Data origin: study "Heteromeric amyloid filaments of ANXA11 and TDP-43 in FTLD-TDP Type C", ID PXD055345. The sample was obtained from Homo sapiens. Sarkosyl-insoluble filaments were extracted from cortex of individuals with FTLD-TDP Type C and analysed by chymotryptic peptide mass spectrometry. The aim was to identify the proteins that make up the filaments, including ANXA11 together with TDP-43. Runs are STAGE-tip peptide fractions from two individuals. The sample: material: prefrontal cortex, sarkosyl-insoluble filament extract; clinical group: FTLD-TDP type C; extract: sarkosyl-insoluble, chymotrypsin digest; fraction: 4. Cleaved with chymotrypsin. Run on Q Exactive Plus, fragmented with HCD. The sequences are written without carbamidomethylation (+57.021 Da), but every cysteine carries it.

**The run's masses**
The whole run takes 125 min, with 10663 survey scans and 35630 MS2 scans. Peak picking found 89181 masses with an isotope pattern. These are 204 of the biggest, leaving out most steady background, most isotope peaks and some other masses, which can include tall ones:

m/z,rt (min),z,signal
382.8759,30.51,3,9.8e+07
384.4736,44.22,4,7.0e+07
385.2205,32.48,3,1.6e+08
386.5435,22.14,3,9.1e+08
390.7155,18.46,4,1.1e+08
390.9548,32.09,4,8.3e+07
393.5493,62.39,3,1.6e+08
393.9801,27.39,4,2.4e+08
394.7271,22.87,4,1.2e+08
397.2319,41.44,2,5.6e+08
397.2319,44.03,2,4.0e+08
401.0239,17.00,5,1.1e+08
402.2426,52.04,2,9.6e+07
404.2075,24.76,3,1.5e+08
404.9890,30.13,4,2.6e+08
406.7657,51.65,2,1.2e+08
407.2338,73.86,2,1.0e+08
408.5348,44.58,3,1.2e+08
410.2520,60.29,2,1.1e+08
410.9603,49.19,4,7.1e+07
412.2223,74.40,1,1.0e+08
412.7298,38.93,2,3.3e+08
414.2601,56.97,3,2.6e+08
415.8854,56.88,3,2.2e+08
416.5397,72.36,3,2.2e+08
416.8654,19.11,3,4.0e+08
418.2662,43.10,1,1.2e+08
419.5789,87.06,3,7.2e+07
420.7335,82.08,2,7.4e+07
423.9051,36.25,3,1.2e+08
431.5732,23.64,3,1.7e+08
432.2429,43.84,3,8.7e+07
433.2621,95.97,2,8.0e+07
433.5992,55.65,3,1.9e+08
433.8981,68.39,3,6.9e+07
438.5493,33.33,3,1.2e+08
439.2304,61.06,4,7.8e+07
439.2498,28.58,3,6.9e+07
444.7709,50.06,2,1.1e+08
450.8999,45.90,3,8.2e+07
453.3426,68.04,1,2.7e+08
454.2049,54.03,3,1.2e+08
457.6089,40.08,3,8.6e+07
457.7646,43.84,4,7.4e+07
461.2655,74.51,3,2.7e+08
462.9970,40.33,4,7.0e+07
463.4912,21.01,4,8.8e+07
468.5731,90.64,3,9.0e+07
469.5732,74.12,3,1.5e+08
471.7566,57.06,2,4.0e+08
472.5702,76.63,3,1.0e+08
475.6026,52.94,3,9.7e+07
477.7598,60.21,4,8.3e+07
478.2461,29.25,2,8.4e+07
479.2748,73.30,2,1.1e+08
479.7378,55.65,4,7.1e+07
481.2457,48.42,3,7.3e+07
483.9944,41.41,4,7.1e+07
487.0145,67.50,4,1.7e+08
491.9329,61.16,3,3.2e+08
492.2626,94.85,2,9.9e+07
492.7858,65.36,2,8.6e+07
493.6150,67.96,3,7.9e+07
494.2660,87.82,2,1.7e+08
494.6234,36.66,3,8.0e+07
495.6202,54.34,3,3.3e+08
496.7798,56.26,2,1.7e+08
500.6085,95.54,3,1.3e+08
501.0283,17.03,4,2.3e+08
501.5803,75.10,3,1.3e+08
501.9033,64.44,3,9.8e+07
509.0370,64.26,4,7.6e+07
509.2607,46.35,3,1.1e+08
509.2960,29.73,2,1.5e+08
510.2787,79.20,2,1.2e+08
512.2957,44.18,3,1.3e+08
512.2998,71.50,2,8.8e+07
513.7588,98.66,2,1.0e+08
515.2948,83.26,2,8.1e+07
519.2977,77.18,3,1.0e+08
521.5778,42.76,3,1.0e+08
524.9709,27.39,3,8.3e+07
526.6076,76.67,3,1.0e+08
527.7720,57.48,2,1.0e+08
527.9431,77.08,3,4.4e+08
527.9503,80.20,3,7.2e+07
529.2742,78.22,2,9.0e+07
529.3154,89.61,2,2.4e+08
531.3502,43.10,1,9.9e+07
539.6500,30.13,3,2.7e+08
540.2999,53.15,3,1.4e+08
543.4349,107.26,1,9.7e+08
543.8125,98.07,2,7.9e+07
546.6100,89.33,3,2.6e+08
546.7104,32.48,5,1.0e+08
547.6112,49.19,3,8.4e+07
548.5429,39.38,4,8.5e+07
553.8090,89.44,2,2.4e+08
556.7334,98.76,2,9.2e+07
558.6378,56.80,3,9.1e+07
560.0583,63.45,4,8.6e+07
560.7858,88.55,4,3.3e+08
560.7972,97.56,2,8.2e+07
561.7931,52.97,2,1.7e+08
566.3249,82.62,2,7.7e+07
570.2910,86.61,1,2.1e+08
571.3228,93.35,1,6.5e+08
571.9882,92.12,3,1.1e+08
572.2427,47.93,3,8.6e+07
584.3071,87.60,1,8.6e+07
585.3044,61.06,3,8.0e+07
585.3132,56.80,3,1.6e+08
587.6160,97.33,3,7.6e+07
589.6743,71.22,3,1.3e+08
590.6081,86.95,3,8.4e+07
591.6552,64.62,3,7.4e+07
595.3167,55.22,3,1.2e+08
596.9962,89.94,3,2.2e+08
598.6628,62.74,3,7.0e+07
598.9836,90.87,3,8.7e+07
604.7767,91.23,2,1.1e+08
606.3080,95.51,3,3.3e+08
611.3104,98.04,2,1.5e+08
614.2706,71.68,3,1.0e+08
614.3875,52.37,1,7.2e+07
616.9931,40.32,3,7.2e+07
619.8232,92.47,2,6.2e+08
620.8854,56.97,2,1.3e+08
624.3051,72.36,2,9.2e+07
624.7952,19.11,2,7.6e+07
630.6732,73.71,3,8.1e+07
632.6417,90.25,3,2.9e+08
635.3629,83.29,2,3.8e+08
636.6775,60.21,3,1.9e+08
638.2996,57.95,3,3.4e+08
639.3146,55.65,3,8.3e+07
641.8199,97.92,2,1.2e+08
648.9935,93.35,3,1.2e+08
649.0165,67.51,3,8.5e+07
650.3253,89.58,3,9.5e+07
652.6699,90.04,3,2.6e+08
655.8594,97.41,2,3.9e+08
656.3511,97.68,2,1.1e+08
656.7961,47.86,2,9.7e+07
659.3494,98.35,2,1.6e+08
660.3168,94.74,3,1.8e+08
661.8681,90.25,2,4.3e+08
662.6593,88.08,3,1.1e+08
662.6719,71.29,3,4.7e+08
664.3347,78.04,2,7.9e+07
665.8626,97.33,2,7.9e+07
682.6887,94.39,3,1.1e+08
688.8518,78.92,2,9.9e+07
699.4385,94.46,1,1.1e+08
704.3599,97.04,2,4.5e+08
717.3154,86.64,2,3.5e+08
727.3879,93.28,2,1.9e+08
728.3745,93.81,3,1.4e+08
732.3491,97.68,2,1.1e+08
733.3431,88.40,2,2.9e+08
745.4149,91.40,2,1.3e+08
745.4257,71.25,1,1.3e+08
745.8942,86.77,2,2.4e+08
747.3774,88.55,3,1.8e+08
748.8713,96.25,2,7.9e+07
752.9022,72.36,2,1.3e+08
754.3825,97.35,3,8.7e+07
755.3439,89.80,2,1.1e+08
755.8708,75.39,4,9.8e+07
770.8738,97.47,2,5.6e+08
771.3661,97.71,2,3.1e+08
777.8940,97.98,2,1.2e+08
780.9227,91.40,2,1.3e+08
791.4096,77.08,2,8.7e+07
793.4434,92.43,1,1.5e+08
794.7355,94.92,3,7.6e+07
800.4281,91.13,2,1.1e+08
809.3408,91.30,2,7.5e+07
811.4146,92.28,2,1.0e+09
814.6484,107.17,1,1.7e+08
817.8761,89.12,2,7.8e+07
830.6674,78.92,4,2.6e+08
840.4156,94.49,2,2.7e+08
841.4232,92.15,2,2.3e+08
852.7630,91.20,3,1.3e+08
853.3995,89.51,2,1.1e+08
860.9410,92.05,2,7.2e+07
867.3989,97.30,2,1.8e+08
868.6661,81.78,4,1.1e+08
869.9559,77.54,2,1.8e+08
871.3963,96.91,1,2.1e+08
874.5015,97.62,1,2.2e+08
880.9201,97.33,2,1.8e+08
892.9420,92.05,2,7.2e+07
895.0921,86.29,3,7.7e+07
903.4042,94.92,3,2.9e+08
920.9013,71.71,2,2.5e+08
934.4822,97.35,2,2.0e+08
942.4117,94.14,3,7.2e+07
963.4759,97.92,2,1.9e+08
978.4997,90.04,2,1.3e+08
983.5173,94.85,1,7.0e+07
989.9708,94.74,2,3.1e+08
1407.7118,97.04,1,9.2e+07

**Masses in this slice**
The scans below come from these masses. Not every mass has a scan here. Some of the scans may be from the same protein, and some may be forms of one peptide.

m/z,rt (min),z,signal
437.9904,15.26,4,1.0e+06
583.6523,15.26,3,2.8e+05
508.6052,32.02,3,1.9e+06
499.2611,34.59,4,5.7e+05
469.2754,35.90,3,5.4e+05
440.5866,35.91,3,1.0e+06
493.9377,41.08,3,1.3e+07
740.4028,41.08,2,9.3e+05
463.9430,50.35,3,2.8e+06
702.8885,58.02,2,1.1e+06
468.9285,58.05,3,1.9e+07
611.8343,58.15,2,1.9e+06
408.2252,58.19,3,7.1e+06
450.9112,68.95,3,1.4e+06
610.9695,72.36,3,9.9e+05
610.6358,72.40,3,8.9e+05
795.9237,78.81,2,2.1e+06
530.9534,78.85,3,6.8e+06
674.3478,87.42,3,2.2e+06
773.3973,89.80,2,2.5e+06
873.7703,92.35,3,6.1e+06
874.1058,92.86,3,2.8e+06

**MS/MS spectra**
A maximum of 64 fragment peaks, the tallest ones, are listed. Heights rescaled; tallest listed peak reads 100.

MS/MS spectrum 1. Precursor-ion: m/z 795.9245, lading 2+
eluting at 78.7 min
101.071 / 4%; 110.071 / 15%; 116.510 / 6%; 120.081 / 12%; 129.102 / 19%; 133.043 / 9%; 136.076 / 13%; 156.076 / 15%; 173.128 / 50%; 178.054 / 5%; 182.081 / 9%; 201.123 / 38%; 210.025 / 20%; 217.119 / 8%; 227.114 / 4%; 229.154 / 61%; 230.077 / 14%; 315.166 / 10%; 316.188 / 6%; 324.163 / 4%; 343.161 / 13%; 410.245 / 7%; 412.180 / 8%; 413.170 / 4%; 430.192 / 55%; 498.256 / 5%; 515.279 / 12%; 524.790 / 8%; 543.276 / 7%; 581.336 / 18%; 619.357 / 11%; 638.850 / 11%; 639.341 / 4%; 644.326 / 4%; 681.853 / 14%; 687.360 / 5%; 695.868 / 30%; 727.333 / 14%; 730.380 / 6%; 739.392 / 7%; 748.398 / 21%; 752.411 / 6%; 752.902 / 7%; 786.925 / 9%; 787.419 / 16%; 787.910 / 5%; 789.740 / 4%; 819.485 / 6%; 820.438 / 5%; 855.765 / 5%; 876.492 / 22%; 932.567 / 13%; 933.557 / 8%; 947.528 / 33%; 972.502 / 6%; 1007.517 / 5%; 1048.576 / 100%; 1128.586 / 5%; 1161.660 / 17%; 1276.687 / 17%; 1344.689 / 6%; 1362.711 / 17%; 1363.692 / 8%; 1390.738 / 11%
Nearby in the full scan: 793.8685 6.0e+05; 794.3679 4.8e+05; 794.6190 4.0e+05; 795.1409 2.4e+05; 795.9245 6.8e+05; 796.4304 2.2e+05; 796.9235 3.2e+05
Best candidate: SLNDITAKERFSPL 99%
Peak labels:
ion	m/z
y2	229.154
y3	316.188
y5	619.357
y6	748.398
y7	876.492
y8	947.528
y9	1048.576
y9^2	524.790
y10	1161.660
y10^2	581.336
y11	1276.687
y11^2	638.850
y12	1390.738
y12^2	695.868
y13^2	752.411
b2	201.123
b3	315.166
b4	430.192
b5	543.276
b6	644.326
b9	972.502
b12	1362.711
b12^2	681.853
b13^2	730.380
y12-NH3^2	687.360
b4-H2O	412.180
b4-NH3	413.170
b12-H2O	1344.689
a2	173.128
a5	515.279
precursor-H2O^2	786.925
precursor-NH3^2	787.419
internal ND	230.077
internal LND	343.161
F immonium	120.081

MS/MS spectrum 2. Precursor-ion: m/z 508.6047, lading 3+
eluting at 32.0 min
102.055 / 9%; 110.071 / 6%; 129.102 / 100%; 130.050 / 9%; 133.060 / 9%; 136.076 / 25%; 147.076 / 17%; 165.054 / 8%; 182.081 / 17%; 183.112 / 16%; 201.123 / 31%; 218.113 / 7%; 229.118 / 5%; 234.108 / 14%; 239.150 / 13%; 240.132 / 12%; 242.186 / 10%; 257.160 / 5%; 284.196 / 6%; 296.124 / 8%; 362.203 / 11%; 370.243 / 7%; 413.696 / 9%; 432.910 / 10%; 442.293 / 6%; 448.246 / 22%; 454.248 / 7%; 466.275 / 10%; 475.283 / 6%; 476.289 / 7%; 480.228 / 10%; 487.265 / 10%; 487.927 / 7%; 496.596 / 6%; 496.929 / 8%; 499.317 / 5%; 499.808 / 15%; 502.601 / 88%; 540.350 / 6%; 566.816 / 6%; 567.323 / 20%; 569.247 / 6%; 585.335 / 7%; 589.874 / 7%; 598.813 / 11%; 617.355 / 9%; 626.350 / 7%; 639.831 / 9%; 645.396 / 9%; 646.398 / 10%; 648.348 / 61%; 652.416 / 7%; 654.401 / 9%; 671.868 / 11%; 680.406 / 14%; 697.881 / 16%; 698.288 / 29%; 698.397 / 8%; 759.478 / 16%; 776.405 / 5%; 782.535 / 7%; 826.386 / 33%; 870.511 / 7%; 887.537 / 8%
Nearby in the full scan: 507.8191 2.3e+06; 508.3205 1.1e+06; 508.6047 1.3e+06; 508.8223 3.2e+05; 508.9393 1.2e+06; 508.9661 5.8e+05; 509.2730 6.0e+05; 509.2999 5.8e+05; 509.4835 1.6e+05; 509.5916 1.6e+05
Best candidate: EVVRTIKERACY 99%
Peak labels:
ion	m/z
y1	182.081
y4	569.247
y5	698.288
y6	826.386
y6^2	413.696
y9^2	598.813
y10^2	648.348
y11^2	697.881
b2	229.118
b5	585.335
b11^2	671.868
y10-NH3^2	639.831
b4-H2O	466.275
b5-H2O	567.323
b6-H2O	680.406
a1	102.055
a2	201.123
precursor-H2O^3	502.601
internal IK	242.186
Y immonium	136.076

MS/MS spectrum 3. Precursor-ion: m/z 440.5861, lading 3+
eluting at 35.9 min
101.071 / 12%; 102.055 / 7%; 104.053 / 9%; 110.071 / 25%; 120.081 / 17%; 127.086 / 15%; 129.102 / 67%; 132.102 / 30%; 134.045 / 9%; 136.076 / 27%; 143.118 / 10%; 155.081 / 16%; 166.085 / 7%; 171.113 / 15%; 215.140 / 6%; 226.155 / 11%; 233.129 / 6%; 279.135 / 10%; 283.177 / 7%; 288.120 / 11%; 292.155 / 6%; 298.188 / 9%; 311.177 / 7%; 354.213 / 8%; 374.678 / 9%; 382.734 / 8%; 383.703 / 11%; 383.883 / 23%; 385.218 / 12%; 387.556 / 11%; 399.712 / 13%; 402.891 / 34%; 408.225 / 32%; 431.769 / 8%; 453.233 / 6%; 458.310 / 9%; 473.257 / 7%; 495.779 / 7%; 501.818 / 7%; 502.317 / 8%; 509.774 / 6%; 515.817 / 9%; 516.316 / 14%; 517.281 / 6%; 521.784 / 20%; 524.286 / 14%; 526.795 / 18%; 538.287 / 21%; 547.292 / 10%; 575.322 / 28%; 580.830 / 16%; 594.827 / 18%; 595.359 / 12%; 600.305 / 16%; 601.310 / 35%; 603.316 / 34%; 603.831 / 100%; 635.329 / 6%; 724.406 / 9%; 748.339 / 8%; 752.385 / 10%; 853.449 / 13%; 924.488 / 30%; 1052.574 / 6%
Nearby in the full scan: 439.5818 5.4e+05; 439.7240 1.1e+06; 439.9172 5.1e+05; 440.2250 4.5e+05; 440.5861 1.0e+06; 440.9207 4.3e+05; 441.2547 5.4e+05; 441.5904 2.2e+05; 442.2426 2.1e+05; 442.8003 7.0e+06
Best candidate: IGPKAEEHRGLL 99%
Peak labels:
ion	m/z
y1	132.102
y4	458.310
y5^2	298.188
y6	724.406
y7	853.449
y8	924.488
y9	1052.574
y9^2	526.795
y10^2	575.322
y10^3	383.883
y11^2	603.831
y11^3	402.891
b2	171.113
b9^2	509.774
b10^2	538.287
b11^2	594.827
a2	143.118
internal GPK	283.177
internal GPKA	354.213
E immonium	102.055
H immonium	110.071

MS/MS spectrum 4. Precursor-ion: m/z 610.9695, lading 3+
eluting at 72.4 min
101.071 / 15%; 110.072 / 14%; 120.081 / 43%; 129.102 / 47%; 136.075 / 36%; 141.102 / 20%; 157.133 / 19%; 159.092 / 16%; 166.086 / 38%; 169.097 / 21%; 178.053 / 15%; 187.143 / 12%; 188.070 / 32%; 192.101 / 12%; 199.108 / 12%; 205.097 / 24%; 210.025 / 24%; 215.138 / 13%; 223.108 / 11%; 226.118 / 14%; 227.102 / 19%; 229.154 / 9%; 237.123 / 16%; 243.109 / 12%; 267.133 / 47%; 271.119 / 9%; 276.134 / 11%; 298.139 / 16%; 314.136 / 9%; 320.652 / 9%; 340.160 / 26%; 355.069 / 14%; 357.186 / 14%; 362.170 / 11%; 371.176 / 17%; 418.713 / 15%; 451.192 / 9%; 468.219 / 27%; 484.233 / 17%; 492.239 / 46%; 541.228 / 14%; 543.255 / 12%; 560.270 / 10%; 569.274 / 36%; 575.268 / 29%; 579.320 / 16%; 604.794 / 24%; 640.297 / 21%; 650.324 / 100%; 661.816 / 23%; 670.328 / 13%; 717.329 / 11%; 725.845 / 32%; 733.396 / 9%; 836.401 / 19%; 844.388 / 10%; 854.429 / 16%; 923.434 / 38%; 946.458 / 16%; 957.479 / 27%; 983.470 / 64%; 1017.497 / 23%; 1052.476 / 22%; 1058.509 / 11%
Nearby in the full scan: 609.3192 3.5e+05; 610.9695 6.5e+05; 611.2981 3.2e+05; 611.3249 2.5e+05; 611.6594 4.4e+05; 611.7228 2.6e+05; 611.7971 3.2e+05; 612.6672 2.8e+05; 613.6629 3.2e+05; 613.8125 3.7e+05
Best candidate: RCSHVTLEPGANQITF with an M+1 precursor 99%
Peak labels:
ion	m/z
y1	166.086
y2	267.133
b4	541.228
b4^2	271.119
b5	640.297
b5^2	320.652
b6^2	371.176
b7	854.429
b8	983.470
b8^2	492.239
b10^2	569.274
b11^2	604.794
b12^2	661.816
b13^2	725.845
b6-H2O^2	362.170
b7-H2O^2	418.713
b10-H2O^2	560.270
b13-NH3^2	717.329
internal PGA	226.118
internal GAN	243.109
internal PGAN	340.160
internal PGANQ	468.219
Q immonium	101.071
H immonium	110.072
F immonium	120.081

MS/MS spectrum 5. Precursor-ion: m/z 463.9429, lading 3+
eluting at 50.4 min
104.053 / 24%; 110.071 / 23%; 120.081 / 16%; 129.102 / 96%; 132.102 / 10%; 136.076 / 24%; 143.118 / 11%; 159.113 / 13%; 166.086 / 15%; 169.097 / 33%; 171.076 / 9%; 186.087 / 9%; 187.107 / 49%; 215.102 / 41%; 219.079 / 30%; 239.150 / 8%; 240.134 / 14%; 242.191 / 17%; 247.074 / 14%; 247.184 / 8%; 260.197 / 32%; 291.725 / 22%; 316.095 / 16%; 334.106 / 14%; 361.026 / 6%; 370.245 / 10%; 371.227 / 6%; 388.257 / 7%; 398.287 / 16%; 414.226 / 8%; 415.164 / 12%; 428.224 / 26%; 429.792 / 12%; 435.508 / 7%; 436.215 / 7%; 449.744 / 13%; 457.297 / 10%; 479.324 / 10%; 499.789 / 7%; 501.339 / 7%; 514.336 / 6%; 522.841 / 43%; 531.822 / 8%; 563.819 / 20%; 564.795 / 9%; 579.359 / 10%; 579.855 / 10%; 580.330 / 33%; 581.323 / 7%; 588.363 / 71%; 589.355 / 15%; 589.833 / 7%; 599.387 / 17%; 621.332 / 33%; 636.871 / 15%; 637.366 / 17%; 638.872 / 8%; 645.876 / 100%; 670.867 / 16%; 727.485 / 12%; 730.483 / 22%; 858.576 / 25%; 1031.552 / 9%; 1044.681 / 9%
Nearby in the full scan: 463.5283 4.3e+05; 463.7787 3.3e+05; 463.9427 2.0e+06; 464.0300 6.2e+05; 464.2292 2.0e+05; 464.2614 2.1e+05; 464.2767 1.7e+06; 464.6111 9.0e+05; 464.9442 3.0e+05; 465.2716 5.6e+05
Best candidate: VDMSVKTKIQKL 99%
Peak labels:
ion	m/z
y1	132.102
y2	260.197
y3	388.257
y4	501.339
y6	730.483
y7	858.576
y7^2	429.792
y8^2	479.324
y9	1044.681
y9^2	522.841
y10^2	588.363
y11^2	645.876
b2	215.102
y3-H2O	370.245
y3-NH3	371.227
y10-H2O^2	579.359
y10-NH3^2	579.855
y11-H2O^2	636.871
y11-NH3^2	637.366
b4-H2O	415.164
a2	187.107
internal MS	219.079
internal DM	247.074
internal DMS-H2O	316.095
internal DMS	334.106
M immonium	104.053

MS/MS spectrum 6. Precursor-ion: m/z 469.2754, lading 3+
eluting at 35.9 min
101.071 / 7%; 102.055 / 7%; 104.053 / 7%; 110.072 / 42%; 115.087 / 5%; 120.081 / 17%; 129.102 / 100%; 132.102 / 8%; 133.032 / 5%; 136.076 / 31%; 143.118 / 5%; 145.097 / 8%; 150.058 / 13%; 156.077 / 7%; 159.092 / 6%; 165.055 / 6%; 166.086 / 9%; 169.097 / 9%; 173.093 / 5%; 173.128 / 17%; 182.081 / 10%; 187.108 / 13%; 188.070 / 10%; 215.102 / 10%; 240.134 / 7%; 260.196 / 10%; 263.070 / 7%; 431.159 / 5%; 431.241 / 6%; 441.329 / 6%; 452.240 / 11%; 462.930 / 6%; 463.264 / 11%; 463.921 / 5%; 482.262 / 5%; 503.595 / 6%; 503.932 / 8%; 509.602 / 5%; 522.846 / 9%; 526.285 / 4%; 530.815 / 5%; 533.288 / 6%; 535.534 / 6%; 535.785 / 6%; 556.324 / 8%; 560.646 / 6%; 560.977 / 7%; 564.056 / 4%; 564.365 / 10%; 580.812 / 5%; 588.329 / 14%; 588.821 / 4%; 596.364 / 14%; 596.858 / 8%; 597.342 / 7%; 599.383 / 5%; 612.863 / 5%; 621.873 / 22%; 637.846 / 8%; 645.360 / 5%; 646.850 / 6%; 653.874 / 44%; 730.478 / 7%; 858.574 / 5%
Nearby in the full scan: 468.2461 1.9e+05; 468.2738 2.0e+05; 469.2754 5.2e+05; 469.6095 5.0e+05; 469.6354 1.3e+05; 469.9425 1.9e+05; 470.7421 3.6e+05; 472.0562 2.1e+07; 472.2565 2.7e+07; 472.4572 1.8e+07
Against scan 5, the neutral mass is about 16.00 Da heavier. The peaks in common include scan 5's b2, y1, y2, y6, y7 and y9^2. Moved by the same mass, divided by the ion's charge: that scan's y10^2 to 596.364, y11^2 to 653.874.
Best candidate: VDM(+15.99)SVKTKIQKL 99%
Peak labels:
ion	m/z
y1	132.102
y2	260.196
y6	730.478
y7	858.574
y9^2	522.846
y10^2	596.364
y11^2	653.874
b2	215.102
y10-CH4SO^2	564.365
y11-CH4SO^2	621.873
y11-NH3^2	645.360
b4-H2O	431.159
a2	187.108
precursor-H2O^3	463.264
Q immonium	101.071
M immonium	104.053

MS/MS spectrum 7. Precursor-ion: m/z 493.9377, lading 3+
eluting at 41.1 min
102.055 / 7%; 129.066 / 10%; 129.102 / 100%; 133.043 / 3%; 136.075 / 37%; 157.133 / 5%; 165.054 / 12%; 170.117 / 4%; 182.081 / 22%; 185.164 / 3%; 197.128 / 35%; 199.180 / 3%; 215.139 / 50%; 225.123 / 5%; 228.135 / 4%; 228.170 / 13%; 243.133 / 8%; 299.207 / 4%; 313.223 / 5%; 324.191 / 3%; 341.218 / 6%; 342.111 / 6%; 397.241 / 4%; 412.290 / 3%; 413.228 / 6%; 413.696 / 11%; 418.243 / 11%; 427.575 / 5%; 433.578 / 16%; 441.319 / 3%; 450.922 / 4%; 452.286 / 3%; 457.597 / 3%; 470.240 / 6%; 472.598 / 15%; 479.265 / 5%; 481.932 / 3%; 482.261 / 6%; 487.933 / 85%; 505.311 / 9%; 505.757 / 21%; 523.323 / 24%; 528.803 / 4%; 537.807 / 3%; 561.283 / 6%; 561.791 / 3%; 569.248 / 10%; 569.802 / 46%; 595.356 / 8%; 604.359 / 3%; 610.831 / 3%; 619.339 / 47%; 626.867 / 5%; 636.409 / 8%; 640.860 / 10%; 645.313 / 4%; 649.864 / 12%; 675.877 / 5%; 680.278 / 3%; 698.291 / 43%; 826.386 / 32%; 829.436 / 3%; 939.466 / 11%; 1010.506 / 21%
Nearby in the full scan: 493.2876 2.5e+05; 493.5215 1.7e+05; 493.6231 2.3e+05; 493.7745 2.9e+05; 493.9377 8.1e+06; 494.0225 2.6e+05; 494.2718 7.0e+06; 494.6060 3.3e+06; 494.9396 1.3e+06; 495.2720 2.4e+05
Best candidate: EIVKAIKERACY 99%
Peak labels:
ion	m/z
y1	182.081
y2	342.111
y4	569.248
y5	698.291
y6	826.386
y6^2	413.696
y7	939.466
y7^2	470.240
y8	1010.506
y8^2	505.757
y9^2	569.802
y10^2	619.339
y10^3	413.228
y11^2	675.877
y11^3	450.922
b2	243.133
b11^2	649.864
y5-H2O	680.278
y10-NH3^2	610.831
b2-H2O	225.123
b3-H2O	324.191
b4-H2O	452.286
b5-H2O	523.323
b6-H2O	636.409
b11-H2O^2	640.860
a1	102.055
a2	215.139
precursor-H2O^3	487.933
internal VK	228.170
internal VKA	299.207
internal KAI	313.223
internal IVKA	412.290
internal KAIK	441.319
C(cam) immonium	133.043
Y immonium	136.075

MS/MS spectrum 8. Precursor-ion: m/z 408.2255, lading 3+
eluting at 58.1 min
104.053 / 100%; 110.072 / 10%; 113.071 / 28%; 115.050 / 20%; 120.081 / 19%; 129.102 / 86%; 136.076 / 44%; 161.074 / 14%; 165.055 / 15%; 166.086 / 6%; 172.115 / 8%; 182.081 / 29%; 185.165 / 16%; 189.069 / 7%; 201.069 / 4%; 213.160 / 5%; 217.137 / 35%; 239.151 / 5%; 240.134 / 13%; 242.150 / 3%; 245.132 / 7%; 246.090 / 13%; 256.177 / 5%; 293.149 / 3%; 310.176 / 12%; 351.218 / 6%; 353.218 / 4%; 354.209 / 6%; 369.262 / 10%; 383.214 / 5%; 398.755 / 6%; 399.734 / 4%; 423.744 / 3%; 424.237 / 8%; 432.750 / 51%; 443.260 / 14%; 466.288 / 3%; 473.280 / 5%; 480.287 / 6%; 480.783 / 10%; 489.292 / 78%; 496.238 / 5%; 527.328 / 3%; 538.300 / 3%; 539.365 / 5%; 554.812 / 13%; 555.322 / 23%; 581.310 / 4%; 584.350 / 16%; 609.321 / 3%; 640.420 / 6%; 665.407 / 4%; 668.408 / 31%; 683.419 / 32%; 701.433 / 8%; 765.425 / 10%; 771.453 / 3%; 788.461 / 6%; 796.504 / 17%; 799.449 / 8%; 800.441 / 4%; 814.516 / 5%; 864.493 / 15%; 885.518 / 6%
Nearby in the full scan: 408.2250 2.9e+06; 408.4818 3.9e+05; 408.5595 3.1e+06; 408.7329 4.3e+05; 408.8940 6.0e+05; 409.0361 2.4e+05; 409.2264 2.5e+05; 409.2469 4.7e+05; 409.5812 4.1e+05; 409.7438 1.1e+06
Best candidate: GGMIVRIGEKY 99%
Peak labels:
ion	m/z
y1	182.081
y2	310.176
y4	496.238
y5	609.321
y6	765.425
y6^2	383.214
y7	864.493
y7^2	432.750
y8^2	489.292
y9^2	554.812
b2	115.050
b3	246.090
y2-NH3	293.149
y7-H2O^2	423.744
y7-NH3^2	424.237
y8-H2O^2	480.287
y8-NH3^2	480.783
internal GM-CO	161.074
internal IV-CO	185.165
internal GM	189.069
internal IV	213.160
internal MI-CO	217.137
internal MI	245.132
internal VR	256.177
internal IVR	369.262
M immonium	104.053
Y immonium	136.076

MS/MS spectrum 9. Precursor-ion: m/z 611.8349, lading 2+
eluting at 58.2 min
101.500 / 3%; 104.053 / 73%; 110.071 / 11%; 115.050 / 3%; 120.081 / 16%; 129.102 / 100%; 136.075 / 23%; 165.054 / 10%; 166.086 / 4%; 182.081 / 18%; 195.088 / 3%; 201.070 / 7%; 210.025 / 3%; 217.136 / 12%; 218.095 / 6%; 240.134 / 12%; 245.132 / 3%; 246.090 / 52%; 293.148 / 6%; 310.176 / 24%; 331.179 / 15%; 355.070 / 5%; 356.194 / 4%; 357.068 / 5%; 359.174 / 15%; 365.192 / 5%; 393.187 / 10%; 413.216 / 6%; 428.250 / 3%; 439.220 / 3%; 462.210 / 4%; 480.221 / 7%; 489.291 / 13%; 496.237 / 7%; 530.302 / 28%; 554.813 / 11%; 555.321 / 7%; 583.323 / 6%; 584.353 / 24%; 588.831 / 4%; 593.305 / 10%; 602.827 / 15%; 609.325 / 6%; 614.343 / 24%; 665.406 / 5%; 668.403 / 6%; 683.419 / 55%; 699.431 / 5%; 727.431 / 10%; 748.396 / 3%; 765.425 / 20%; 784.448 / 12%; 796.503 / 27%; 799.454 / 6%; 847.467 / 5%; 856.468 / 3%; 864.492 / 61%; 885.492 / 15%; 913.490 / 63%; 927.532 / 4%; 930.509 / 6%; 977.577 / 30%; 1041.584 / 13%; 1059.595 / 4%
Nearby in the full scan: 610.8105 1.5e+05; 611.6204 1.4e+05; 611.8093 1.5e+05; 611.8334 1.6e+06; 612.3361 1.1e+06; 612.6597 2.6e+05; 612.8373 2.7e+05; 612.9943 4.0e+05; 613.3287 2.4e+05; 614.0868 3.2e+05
The same neutral mass as scan 8, at another charge and at about the same time. Shared peaks include scan 8's y1, y2, y4, y5, y6, y7, y8^2 and y9^2.
Best candidate: GGMIVRIGEKY 99%
Peak labels:
ion	m/z
y1	182.081
y2	310.176
y3	439.220
y4	496.237
y5	609.325
y6	765.425
y7	864.492
y8	977.577
y8^2	489.291
y9^2	554.813
y10^2	583.323
b2	115.050
b3	246.090
b4	359.174
b6	614.343
b7	727.431
b8	784.448
b9	913.490
b10	1041.584
y2-NH3	293.148
y6-NH3	748.396
y7-NH3	847.467
a3	218.095
a4	331.179
a7	699.431
a9	885.492
precursor-H2O^2	602.827
internal MI-CO	217.136
internal MI	245.132
internal IGEK	428.250
M immonium	104.053
Y immonium	136.075

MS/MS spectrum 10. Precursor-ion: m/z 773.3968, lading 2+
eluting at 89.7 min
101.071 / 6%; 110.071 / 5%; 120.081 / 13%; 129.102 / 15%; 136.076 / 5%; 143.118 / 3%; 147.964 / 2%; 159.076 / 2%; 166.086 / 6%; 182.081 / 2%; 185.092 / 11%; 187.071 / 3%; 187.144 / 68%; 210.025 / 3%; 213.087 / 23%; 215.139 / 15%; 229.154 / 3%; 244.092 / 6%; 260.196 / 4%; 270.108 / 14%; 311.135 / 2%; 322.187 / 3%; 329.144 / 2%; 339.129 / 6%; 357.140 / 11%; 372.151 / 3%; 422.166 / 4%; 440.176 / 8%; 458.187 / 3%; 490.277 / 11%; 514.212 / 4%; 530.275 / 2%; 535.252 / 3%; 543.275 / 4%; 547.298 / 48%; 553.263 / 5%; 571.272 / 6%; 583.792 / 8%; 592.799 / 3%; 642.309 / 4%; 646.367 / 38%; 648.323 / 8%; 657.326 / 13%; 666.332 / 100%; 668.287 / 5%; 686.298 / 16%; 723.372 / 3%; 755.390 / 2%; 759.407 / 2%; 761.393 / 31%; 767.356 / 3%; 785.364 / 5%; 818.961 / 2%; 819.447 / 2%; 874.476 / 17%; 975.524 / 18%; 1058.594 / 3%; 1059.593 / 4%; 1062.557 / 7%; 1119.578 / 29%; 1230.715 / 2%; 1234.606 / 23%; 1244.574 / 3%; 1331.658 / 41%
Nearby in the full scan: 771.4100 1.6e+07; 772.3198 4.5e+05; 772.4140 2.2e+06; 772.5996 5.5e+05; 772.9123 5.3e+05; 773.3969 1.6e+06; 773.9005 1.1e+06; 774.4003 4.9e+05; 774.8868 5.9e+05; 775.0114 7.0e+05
Best candidate: TLPDGSTLDVGPARF 99%
Peak labels:
ion	m/z
y1	166.086
y2	322.187
y4	490.277
y5	547.298
y6	646.367
y7	761.393
y8	874.476
y9	975.524
y10	1062.557
y11	1119.578
y12	1234.606
y13	1331.658
y13^2	666.332
b2	215.139
b6	571.272
y5-NH3	530.275
y13-H2O^2	657.326
b6-H2O	553.263
a2	187.144
a6	543.275
internal PD-CO	185.092
internal PD	213.087
internal PDG	270.108
internal PDGS	357.140
internal PDGST	458.187
F immonium	120.081

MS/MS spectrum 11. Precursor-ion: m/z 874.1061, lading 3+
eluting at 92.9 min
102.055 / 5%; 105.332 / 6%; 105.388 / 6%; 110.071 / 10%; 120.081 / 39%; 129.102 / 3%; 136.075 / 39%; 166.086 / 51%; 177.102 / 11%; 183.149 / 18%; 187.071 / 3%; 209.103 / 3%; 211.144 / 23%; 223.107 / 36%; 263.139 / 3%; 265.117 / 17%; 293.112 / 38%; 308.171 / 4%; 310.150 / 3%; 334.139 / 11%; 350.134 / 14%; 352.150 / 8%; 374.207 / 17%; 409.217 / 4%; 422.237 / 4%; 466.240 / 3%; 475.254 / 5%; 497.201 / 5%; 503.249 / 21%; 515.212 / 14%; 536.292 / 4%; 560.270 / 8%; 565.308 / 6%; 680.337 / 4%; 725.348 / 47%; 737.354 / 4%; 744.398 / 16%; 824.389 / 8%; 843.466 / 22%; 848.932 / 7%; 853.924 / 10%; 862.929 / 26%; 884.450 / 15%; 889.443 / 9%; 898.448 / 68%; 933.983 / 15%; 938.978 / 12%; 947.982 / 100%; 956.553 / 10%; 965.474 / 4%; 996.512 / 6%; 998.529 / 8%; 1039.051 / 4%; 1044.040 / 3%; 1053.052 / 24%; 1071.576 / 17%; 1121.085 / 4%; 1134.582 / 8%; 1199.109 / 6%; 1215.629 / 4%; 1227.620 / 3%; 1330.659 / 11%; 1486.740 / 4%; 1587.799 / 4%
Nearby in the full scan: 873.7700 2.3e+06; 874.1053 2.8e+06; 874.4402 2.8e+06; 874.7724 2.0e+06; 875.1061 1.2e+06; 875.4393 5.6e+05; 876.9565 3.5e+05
Best candidate: ATGRTTGVVLDSGDGVTHAVPIYEGF with an M+1 precursor 99%
Peak labels:
ion	m/z
y1	166.086
y2	223.107
y3	352.150
y4	515.212
y6	725.348
b8	744.398
b9	843.466
b9^2	422.237
b10	956.553
b11	1071.576
b11^2	536.292
b13	1215.629
b14	1330.659
b16	1486.740
b17	1587.799
b18^2	862.929
b19^2	898.448
b20^2	947.982
b21^2	996.512
b22^2	1053.052
b23^2	1134.582
b24^2	1199.109
b25^2	1227.620
y3-H2O	334.139
y4-H2O	497.201
b18-H2O^2	853.924
b19-H2O^2	889.443
b20-H2O^2	938.978
b22-H2O^2	1044.040
internal PI-CO	183.149
internal EG	187.071
internal HA	209.103
internal PI	211.144
internal YE-CO	265.117
internal YE	293.112
internal HAV	308.171
internal THA	310.150
internal YEG	350.134
internal PIY	374.207
internal VTHA	409.217
internal PIYE	503.249
internal PIYEG	560.270
E immonium	102.055
H immonium	110.071
F immonium	120.081
Y immonium	136.075

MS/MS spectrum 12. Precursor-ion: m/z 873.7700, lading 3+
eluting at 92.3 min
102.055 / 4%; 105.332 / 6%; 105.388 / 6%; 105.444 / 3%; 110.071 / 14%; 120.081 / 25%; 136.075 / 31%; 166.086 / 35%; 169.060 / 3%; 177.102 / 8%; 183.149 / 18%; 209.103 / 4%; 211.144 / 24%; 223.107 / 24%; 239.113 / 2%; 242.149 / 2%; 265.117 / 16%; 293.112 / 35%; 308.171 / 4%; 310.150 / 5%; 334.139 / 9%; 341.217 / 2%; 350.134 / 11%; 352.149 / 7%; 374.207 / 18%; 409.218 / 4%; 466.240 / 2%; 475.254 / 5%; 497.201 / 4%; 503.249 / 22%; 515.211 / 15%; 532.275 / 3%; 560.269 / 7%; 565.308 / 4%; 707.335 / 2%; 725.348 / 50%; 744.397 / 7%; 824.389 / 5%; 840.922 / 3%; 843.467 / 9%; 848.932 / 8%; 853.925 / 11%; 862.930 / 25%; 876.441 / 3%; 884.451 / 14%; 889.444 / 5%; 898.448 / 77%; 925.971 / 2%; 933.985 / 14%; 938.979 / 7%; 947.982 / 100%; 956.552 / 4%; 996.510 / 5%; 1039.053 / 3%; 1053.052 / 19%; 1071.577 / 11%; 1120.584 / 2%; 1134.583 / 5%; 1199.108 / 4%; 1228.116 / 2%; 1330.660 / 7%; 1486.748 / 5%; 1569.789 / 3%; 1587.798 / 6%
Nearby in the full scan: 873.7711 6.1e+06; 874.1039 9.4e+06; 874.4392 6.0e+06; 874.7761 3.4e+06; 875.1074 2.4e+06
Best candidate: ATGRTTGVVLDSGDGVTHAVPIYEGF 99%
Peak labels:
ion	m/z
y1	166.086
y2	223.107
y3	352.149
y4	515.211
y6	725.348
b8	744.397
b9	843.467
b10	956.552
b11	1071.577
b14	1330.660
b16	1486.748
b17	1587.798
b18^2	862.930
b19^2	898.448
b20^2	947.982
b21^2	996.510
b22^2	1053.052
b23^2	1134.583
b24^2	1199.108
y3-H2O	334.139
y4-H2O	497.201
y6-H2O	707.335
b17-H2O	1569.789
b18-H2O^2	853.925
b19-H2O^2	889.444
b20-H2O^2	938.979
internal PI-CO	183.149
internal HA	209.103
internal PI	211.144
internal TH	239.113
internal YE-CO	265.117
internal YE	293.112
internal HAV	308.171
internal THA	310.150
internal YEG	350.134
internal PIY	374.207
internal VTHA	409.218
internal PIYE	503.249
internal PIYEG	560.269
E immonium	102.055
H immonium	110.071
F immonium	120.081
Y immonium	136.075

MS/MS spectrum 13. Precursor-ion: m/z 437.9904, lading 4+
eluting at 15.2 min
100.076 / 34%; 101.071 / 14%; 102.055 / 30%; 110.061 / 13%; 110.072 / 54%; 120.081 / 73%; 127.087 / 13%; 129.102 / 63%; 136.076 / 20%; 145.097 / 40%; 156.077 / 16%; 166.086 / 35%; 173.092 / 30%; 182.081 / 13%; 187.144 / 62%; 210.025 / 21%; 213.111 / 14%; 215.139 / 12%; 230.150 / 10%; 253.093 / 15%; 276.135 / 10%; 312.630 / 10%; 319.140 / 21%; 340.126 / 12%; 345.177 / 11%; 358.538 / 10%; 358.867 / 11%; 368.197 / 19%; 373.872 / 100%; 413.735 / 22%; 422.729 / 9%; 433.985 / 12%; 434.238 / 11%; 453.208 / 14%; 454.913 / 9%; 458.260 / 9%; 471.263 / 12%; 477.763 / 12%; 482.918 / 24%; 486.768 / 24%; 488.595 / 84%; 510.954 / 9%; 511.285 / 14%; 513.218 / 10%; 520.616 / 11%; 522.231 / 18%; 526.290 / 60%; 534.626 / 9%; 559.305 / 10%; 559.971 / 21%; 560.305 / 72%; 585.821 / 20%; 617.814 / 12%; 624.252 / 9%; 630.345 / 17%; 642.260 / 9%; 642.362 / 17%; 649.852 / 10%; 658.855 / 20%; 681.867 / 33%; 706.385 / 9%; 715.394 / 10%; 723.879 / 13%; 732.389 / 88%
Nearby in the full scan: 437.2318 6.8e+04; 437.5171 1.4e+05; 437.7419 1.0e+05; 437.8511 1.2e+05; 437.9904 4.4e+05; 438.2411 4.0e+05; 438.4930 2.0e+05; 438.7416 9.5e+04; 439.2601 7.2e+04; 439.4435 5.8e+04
Best candidate: ATITKDQRAREGKQF 99%
Peak labels:
ion	m/z
y1	166.086
y9^2	560.305
y9^3	373.872
y10^2	617.814
y11^2	681.867
y11^3	454.913
y12^2	732.389
y12^3	488.595
y13^3	526.290
y14^3	559.971
b2	173.092
b6	630.345
y2-H2O	276.135
y12-NH3^2	723.879
a2	145.097
internal TI-CO	187.144
internal TI	215.139
internal TK	230.150
internal TKD	345.177
internal ITKD	458.260
Q immonium	101.071
E immonium	102.055
F immonium	120.081

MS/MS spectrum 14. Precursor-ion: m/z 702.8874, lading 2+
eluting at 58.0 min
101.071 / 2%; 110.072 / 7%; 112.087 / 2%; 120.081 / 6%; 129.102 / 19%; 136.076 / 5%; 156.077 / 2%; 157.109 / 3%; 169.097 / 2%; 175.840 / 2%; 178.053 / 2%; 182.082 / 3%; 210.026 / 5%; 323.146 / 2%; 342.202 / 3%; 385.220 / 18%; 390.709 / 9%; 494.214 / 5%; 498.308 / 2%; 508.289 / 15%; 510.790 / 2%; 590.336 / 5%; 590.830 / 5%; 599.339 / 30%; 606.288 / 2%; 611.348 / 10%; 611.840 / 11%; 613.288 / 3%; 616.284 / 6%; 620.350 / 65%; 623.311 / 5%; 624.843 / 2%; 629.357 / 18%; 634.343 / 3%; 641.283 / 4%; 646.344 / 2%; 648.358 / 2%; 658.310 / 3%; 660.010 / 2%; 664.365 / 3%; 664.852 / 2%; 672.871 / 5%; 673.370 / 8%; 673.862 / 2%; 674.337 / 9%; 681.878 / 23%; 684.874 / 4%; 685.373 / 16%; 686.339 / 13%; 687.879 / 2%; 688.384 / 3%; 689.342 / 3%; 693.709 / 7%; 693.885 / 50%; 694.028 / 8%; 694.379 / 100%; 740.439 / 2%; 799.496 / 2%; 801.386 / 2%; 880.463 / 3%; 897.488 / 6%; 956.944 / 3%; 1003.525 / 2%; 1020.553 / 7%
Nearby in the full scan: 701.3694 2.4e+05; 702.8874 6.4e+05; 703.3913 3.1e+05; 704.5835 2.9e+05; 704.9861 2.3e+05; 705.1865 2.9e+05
Best candidate: RIDIAGRDVSRF 99%
Peak labels:
ion	m/z
y4	508.289
y5	623.311
y9	1020.553
y9^2	510.790
y11^2	624.843
b3	385.220
b4	498.308
b8	897.488
b11^2	620.350
y5-NH3	606.288
y9-NH3	1003.525
b8-NH3	880.463
b11-H2O^2	611.348
b11-NH3^2	611.840
precursor-H2O^2	693.885
precursor-NH3^2	694.379
internal IDI	342.202
R-NH3 immonium	112.087
F immonium	120.081

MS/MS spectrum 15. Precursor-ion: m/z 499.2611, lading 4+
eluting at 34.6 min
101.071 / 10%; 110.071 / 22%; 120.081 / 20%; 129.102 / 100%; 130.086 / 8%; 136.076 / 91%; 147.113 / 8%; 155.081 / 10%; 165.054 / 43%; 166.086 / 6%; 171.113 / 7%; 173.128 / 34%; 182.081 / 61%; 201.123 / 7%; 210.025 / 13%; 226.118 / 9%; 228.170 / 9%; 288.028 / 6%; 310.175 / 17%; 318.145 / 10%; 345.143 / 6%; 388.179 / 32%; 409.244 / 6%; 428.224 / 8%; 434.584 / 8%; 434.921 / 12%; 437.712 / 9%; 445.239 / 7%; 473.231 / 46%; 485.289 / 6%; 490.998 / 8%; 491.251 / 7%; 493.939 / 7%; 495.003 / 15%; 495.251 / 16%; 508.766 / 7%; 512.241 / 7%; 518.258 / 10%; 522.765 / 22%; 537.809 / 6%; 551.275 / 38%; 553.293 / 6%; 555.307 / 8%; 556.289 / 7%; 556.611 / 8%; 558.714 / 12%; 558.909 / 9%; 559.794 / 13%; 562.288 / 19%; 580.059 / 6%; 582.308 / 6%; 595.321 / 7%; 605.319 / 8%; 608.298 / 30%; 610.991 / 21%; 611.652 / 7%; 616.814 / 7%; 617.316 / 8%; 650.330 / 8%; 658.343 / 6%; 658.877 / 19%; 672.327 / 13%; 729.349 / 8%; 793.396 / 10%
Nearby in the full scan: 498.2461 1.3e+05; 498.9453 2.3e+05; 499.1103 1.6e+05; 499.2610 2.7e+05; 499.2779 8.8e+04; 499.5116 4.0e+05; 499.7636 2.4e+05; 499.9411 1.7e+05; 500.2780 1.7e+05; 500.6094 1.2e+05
Best candidate: TDRRMDVAVGNQNKVKY 99%
Peak labels:
ion	m/z
y1	182.081
y2	310.175
y3	409.244
y15^4	445.239
b6^2	388.179
b7^2	437.712
b8^2	473.231
b9^2	522.765
b10^2	551.275
b11^2	608.298
b12^2	672.327
b13^2	729.349
b14^2	793.396
b15^3	562.288
precursor-NH3^4	495.003
internal VA	171.113
internal KV	228.170
Q immonium	101.071
Y immonium	136.076
precursor-NH3^4 M+1	495.251

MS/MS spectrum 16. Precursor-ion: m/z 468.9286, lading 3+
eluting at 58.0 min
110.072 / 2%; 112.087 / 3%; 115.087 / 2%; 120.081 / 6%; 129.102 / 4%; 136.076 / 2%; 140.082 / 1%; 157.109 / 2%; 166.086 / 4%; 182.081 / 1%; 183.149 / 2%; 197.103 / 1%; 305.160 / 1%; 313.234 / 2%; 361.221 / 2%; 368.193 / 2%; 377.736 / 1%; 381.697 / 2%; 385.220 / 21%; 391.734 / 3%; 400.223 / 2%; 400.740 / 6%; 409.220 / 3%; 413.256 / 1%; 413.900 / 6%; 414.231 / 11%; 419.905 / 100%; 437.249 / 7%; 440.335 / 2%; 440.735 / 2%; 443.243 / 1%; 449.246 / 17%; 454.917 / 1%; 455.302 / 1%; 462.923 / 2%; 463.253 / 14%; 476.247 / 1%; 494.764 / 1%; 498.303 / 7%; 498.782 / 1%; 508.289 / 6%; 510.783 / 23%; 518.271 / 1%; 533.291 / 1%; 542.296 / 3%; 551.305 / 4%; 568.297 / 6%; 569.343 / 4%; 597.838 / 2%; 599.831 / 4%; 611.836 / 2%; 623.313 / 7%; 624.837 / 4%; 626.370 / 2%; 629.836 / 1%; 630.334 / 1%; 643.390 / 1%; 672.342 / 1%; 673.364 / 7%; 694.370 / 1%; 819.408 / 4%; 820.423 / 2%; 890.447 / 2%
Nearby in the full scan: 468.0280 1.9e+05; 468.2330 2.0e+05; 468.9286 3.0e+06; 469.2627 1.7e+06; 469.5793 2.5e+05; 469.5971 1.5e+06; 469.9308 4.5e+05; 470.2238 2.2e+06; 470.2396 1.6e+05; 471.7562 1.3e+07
Same neutral mass as scan 14, at another charge and at about the same time. Recurring here: that scan's b3, b4, y4, y5, y9^2 and y11^2.
Best candidate: RIDIAGRDVSRF 99%
Peak labels:
ion	m/z
y1	166.086
y3	409.220
y4	508.289
y5	623.313
y9^2	510.783
y10^2	568.297
y11^2	624.837
b3	385.220
b4	498.303
b5	569.343
b6	626.370
b7^2	391.734
b8^2	449.246
b9^2	498.782
b10^2	542.296
y2-NH3	305.160
y6-NH3^2	381.697
y7-NH3	819.408
y8-NH3	890.447
b3-NH3	368.193
b8-NH3^2	440.735
b10-H2O^2	533.291
b11-NH3^2	611.836
precursor-H2O^3	462.923
precursor-NH3^3	463.253
R-NH3 immonium	112.087
F immonium	120.081

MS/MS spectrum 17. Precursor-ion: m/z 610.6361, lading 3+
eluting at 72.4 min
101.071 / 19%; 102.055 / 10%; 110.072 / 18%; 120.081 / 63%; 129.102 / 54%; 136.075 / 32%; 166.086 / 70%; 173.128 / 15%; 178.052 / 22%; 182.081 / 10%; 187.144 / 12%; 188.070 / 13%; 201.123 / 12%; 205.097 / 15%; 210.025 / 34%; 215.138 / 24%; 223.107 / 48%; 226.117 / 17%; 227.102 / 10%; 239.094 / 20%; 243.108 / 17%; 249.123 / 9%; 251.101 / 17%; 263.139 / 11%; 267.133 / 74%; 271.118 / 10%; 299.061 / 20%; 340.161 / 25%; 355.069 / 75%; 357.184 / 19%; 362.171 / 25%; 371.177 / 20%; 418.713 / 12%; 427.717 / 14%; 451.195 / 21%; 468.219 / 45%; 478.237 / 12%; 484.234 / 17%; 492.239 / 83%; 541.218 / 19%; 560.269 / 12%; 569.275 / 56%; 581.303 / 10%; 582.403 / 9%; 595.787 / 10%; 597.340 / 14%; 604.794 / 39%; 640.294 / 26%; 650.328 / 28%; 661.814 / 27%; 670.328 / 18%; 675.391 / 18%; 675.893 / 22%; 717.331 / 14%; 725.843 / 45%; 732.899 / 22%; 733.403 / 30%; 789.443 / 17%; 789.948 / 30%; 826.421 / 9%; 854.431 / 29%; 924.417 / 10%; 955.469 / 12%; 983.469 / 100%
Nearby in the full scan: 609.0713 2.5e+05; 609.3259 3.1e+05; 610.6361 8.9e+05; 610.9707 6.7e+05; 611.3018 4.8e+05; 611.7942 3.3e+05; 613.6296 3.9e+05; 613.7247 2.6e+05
Best candidate: RCSHVTLEPGANQITF 99%
Peak labels:
ion	m/z
y1	166.086
y2	267.133
b4^2	271.118
b5	640.294
b6^2	371.177
b7	854.431
b7^2	427.717
b8	983.469
b8^2	492.239
b10^2	569.275
b11^2	604.794
b12^2	661.814
b13^2	725.843
y2-H2O	249.123
b6-H2O^2	362.171
b7-H2O^2	418.713
b10-H2O^2	560.269
b11-H2O^2	595.787
b13-NH3^2	717.331
a8	955.469
internal VT-CO	173.128
internal TL-CO	187.144
internal VT	201.123
internal TL	215.138
internal PGA	226.117
internal EP	227.102
internal NQ	243.108
internal PGAN	340.161
internal PGANQ	468.219
internal PGANQI	581.303
Q immonium	101.071
E immonium	102.055
H immonium	110.072
F immonium	120.081

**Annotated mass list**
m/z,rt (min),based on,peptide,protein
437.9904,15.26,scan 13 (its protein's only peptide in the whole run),ATITKDQRAREGKQF,MCCC2 (rests on one peptide)
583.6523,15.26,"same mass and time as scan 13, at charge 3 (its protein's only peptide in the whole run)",ATITKDQRAREGKQF,MCCC2 (rests on one peptide)
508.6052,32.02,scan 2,EVVRTIKERACY,ACTR1B
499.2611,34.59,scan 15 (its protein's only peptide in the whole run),TDRRMDVAVGNQNKVKY,MICAL3 (rests on one peptide)
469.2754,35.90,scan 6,VDM(+15.99)SVKTKIQKL,ATP5PO
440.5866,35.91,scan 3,IGPKAEEHRGLL,ACTR1A (or a close relative)
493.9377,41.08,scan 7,EIVKAIKERACY,ACTR1A
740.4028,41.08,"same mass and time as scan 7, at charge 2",EIVKAIKERACY,ACTR1A
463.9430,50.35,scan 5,VDMSVKTKIQKL,ATP5PO
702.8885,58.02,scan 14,RIDIAGRDVSRF,ACTR1A
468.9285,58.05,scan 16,RIDIAGRDVSRF,ACTR1A
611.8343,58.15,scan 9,GGMIVRIGEKY,ATP5PO
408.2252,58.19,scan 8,GGMIVRIGEKY,ATP5PO
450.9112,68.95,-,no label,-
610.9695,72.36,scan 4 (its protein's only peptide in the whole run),RCSHVTLEPGANQITF with an M+1 precursor,TRAPPC10 (rests on one peptide)
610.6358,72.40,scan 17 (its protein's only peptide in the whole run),RCSHVTLEPGANQITF,TRAPPC10 (rests on one peptide)
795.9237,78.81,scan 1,SLNDITAKERFSPL,ATP5PO
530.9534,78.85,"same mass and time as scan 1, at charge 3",SLNDITAKERFSPL,ATP5PO
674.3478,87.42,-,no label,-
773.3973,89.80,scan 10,TLPDGSTLDVGPARF,ACTR1B
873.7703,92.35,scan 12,ATGRTTGVVLDSGDGVTHAVPIYEGF,ACTR1A (or a close relative)
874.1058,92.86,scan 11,ATGRTTGVVLDSGDGVTHAVPIYEGF with an M+1 precursor,ACTR1A (or a close relative)

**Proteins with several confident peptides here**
- Scans 1, 5, 6, 8 and 9: 3 peptides of ATP synthase peripheral stalk subunit OSCP, mitochondrial (ATP5PO, P48047). These scans cover residues 91-104 and 183-205 of its 213 residues.
- Scans 2 and 10: 2 peptides of Beta-centractin (ACTR1B, P42025). These scans cover residues 212-223 and 242-256 of its 376 residues.
- Scans 3, 7, 11, 12, 14 and 16: 4 peptides of Alpha-centractin (ACTR1A, P61163). These scans cover residues 58-69, 149-174, 182-193 and 212-223 of its 376 residues. 2 of the peptides could also come from a close relative.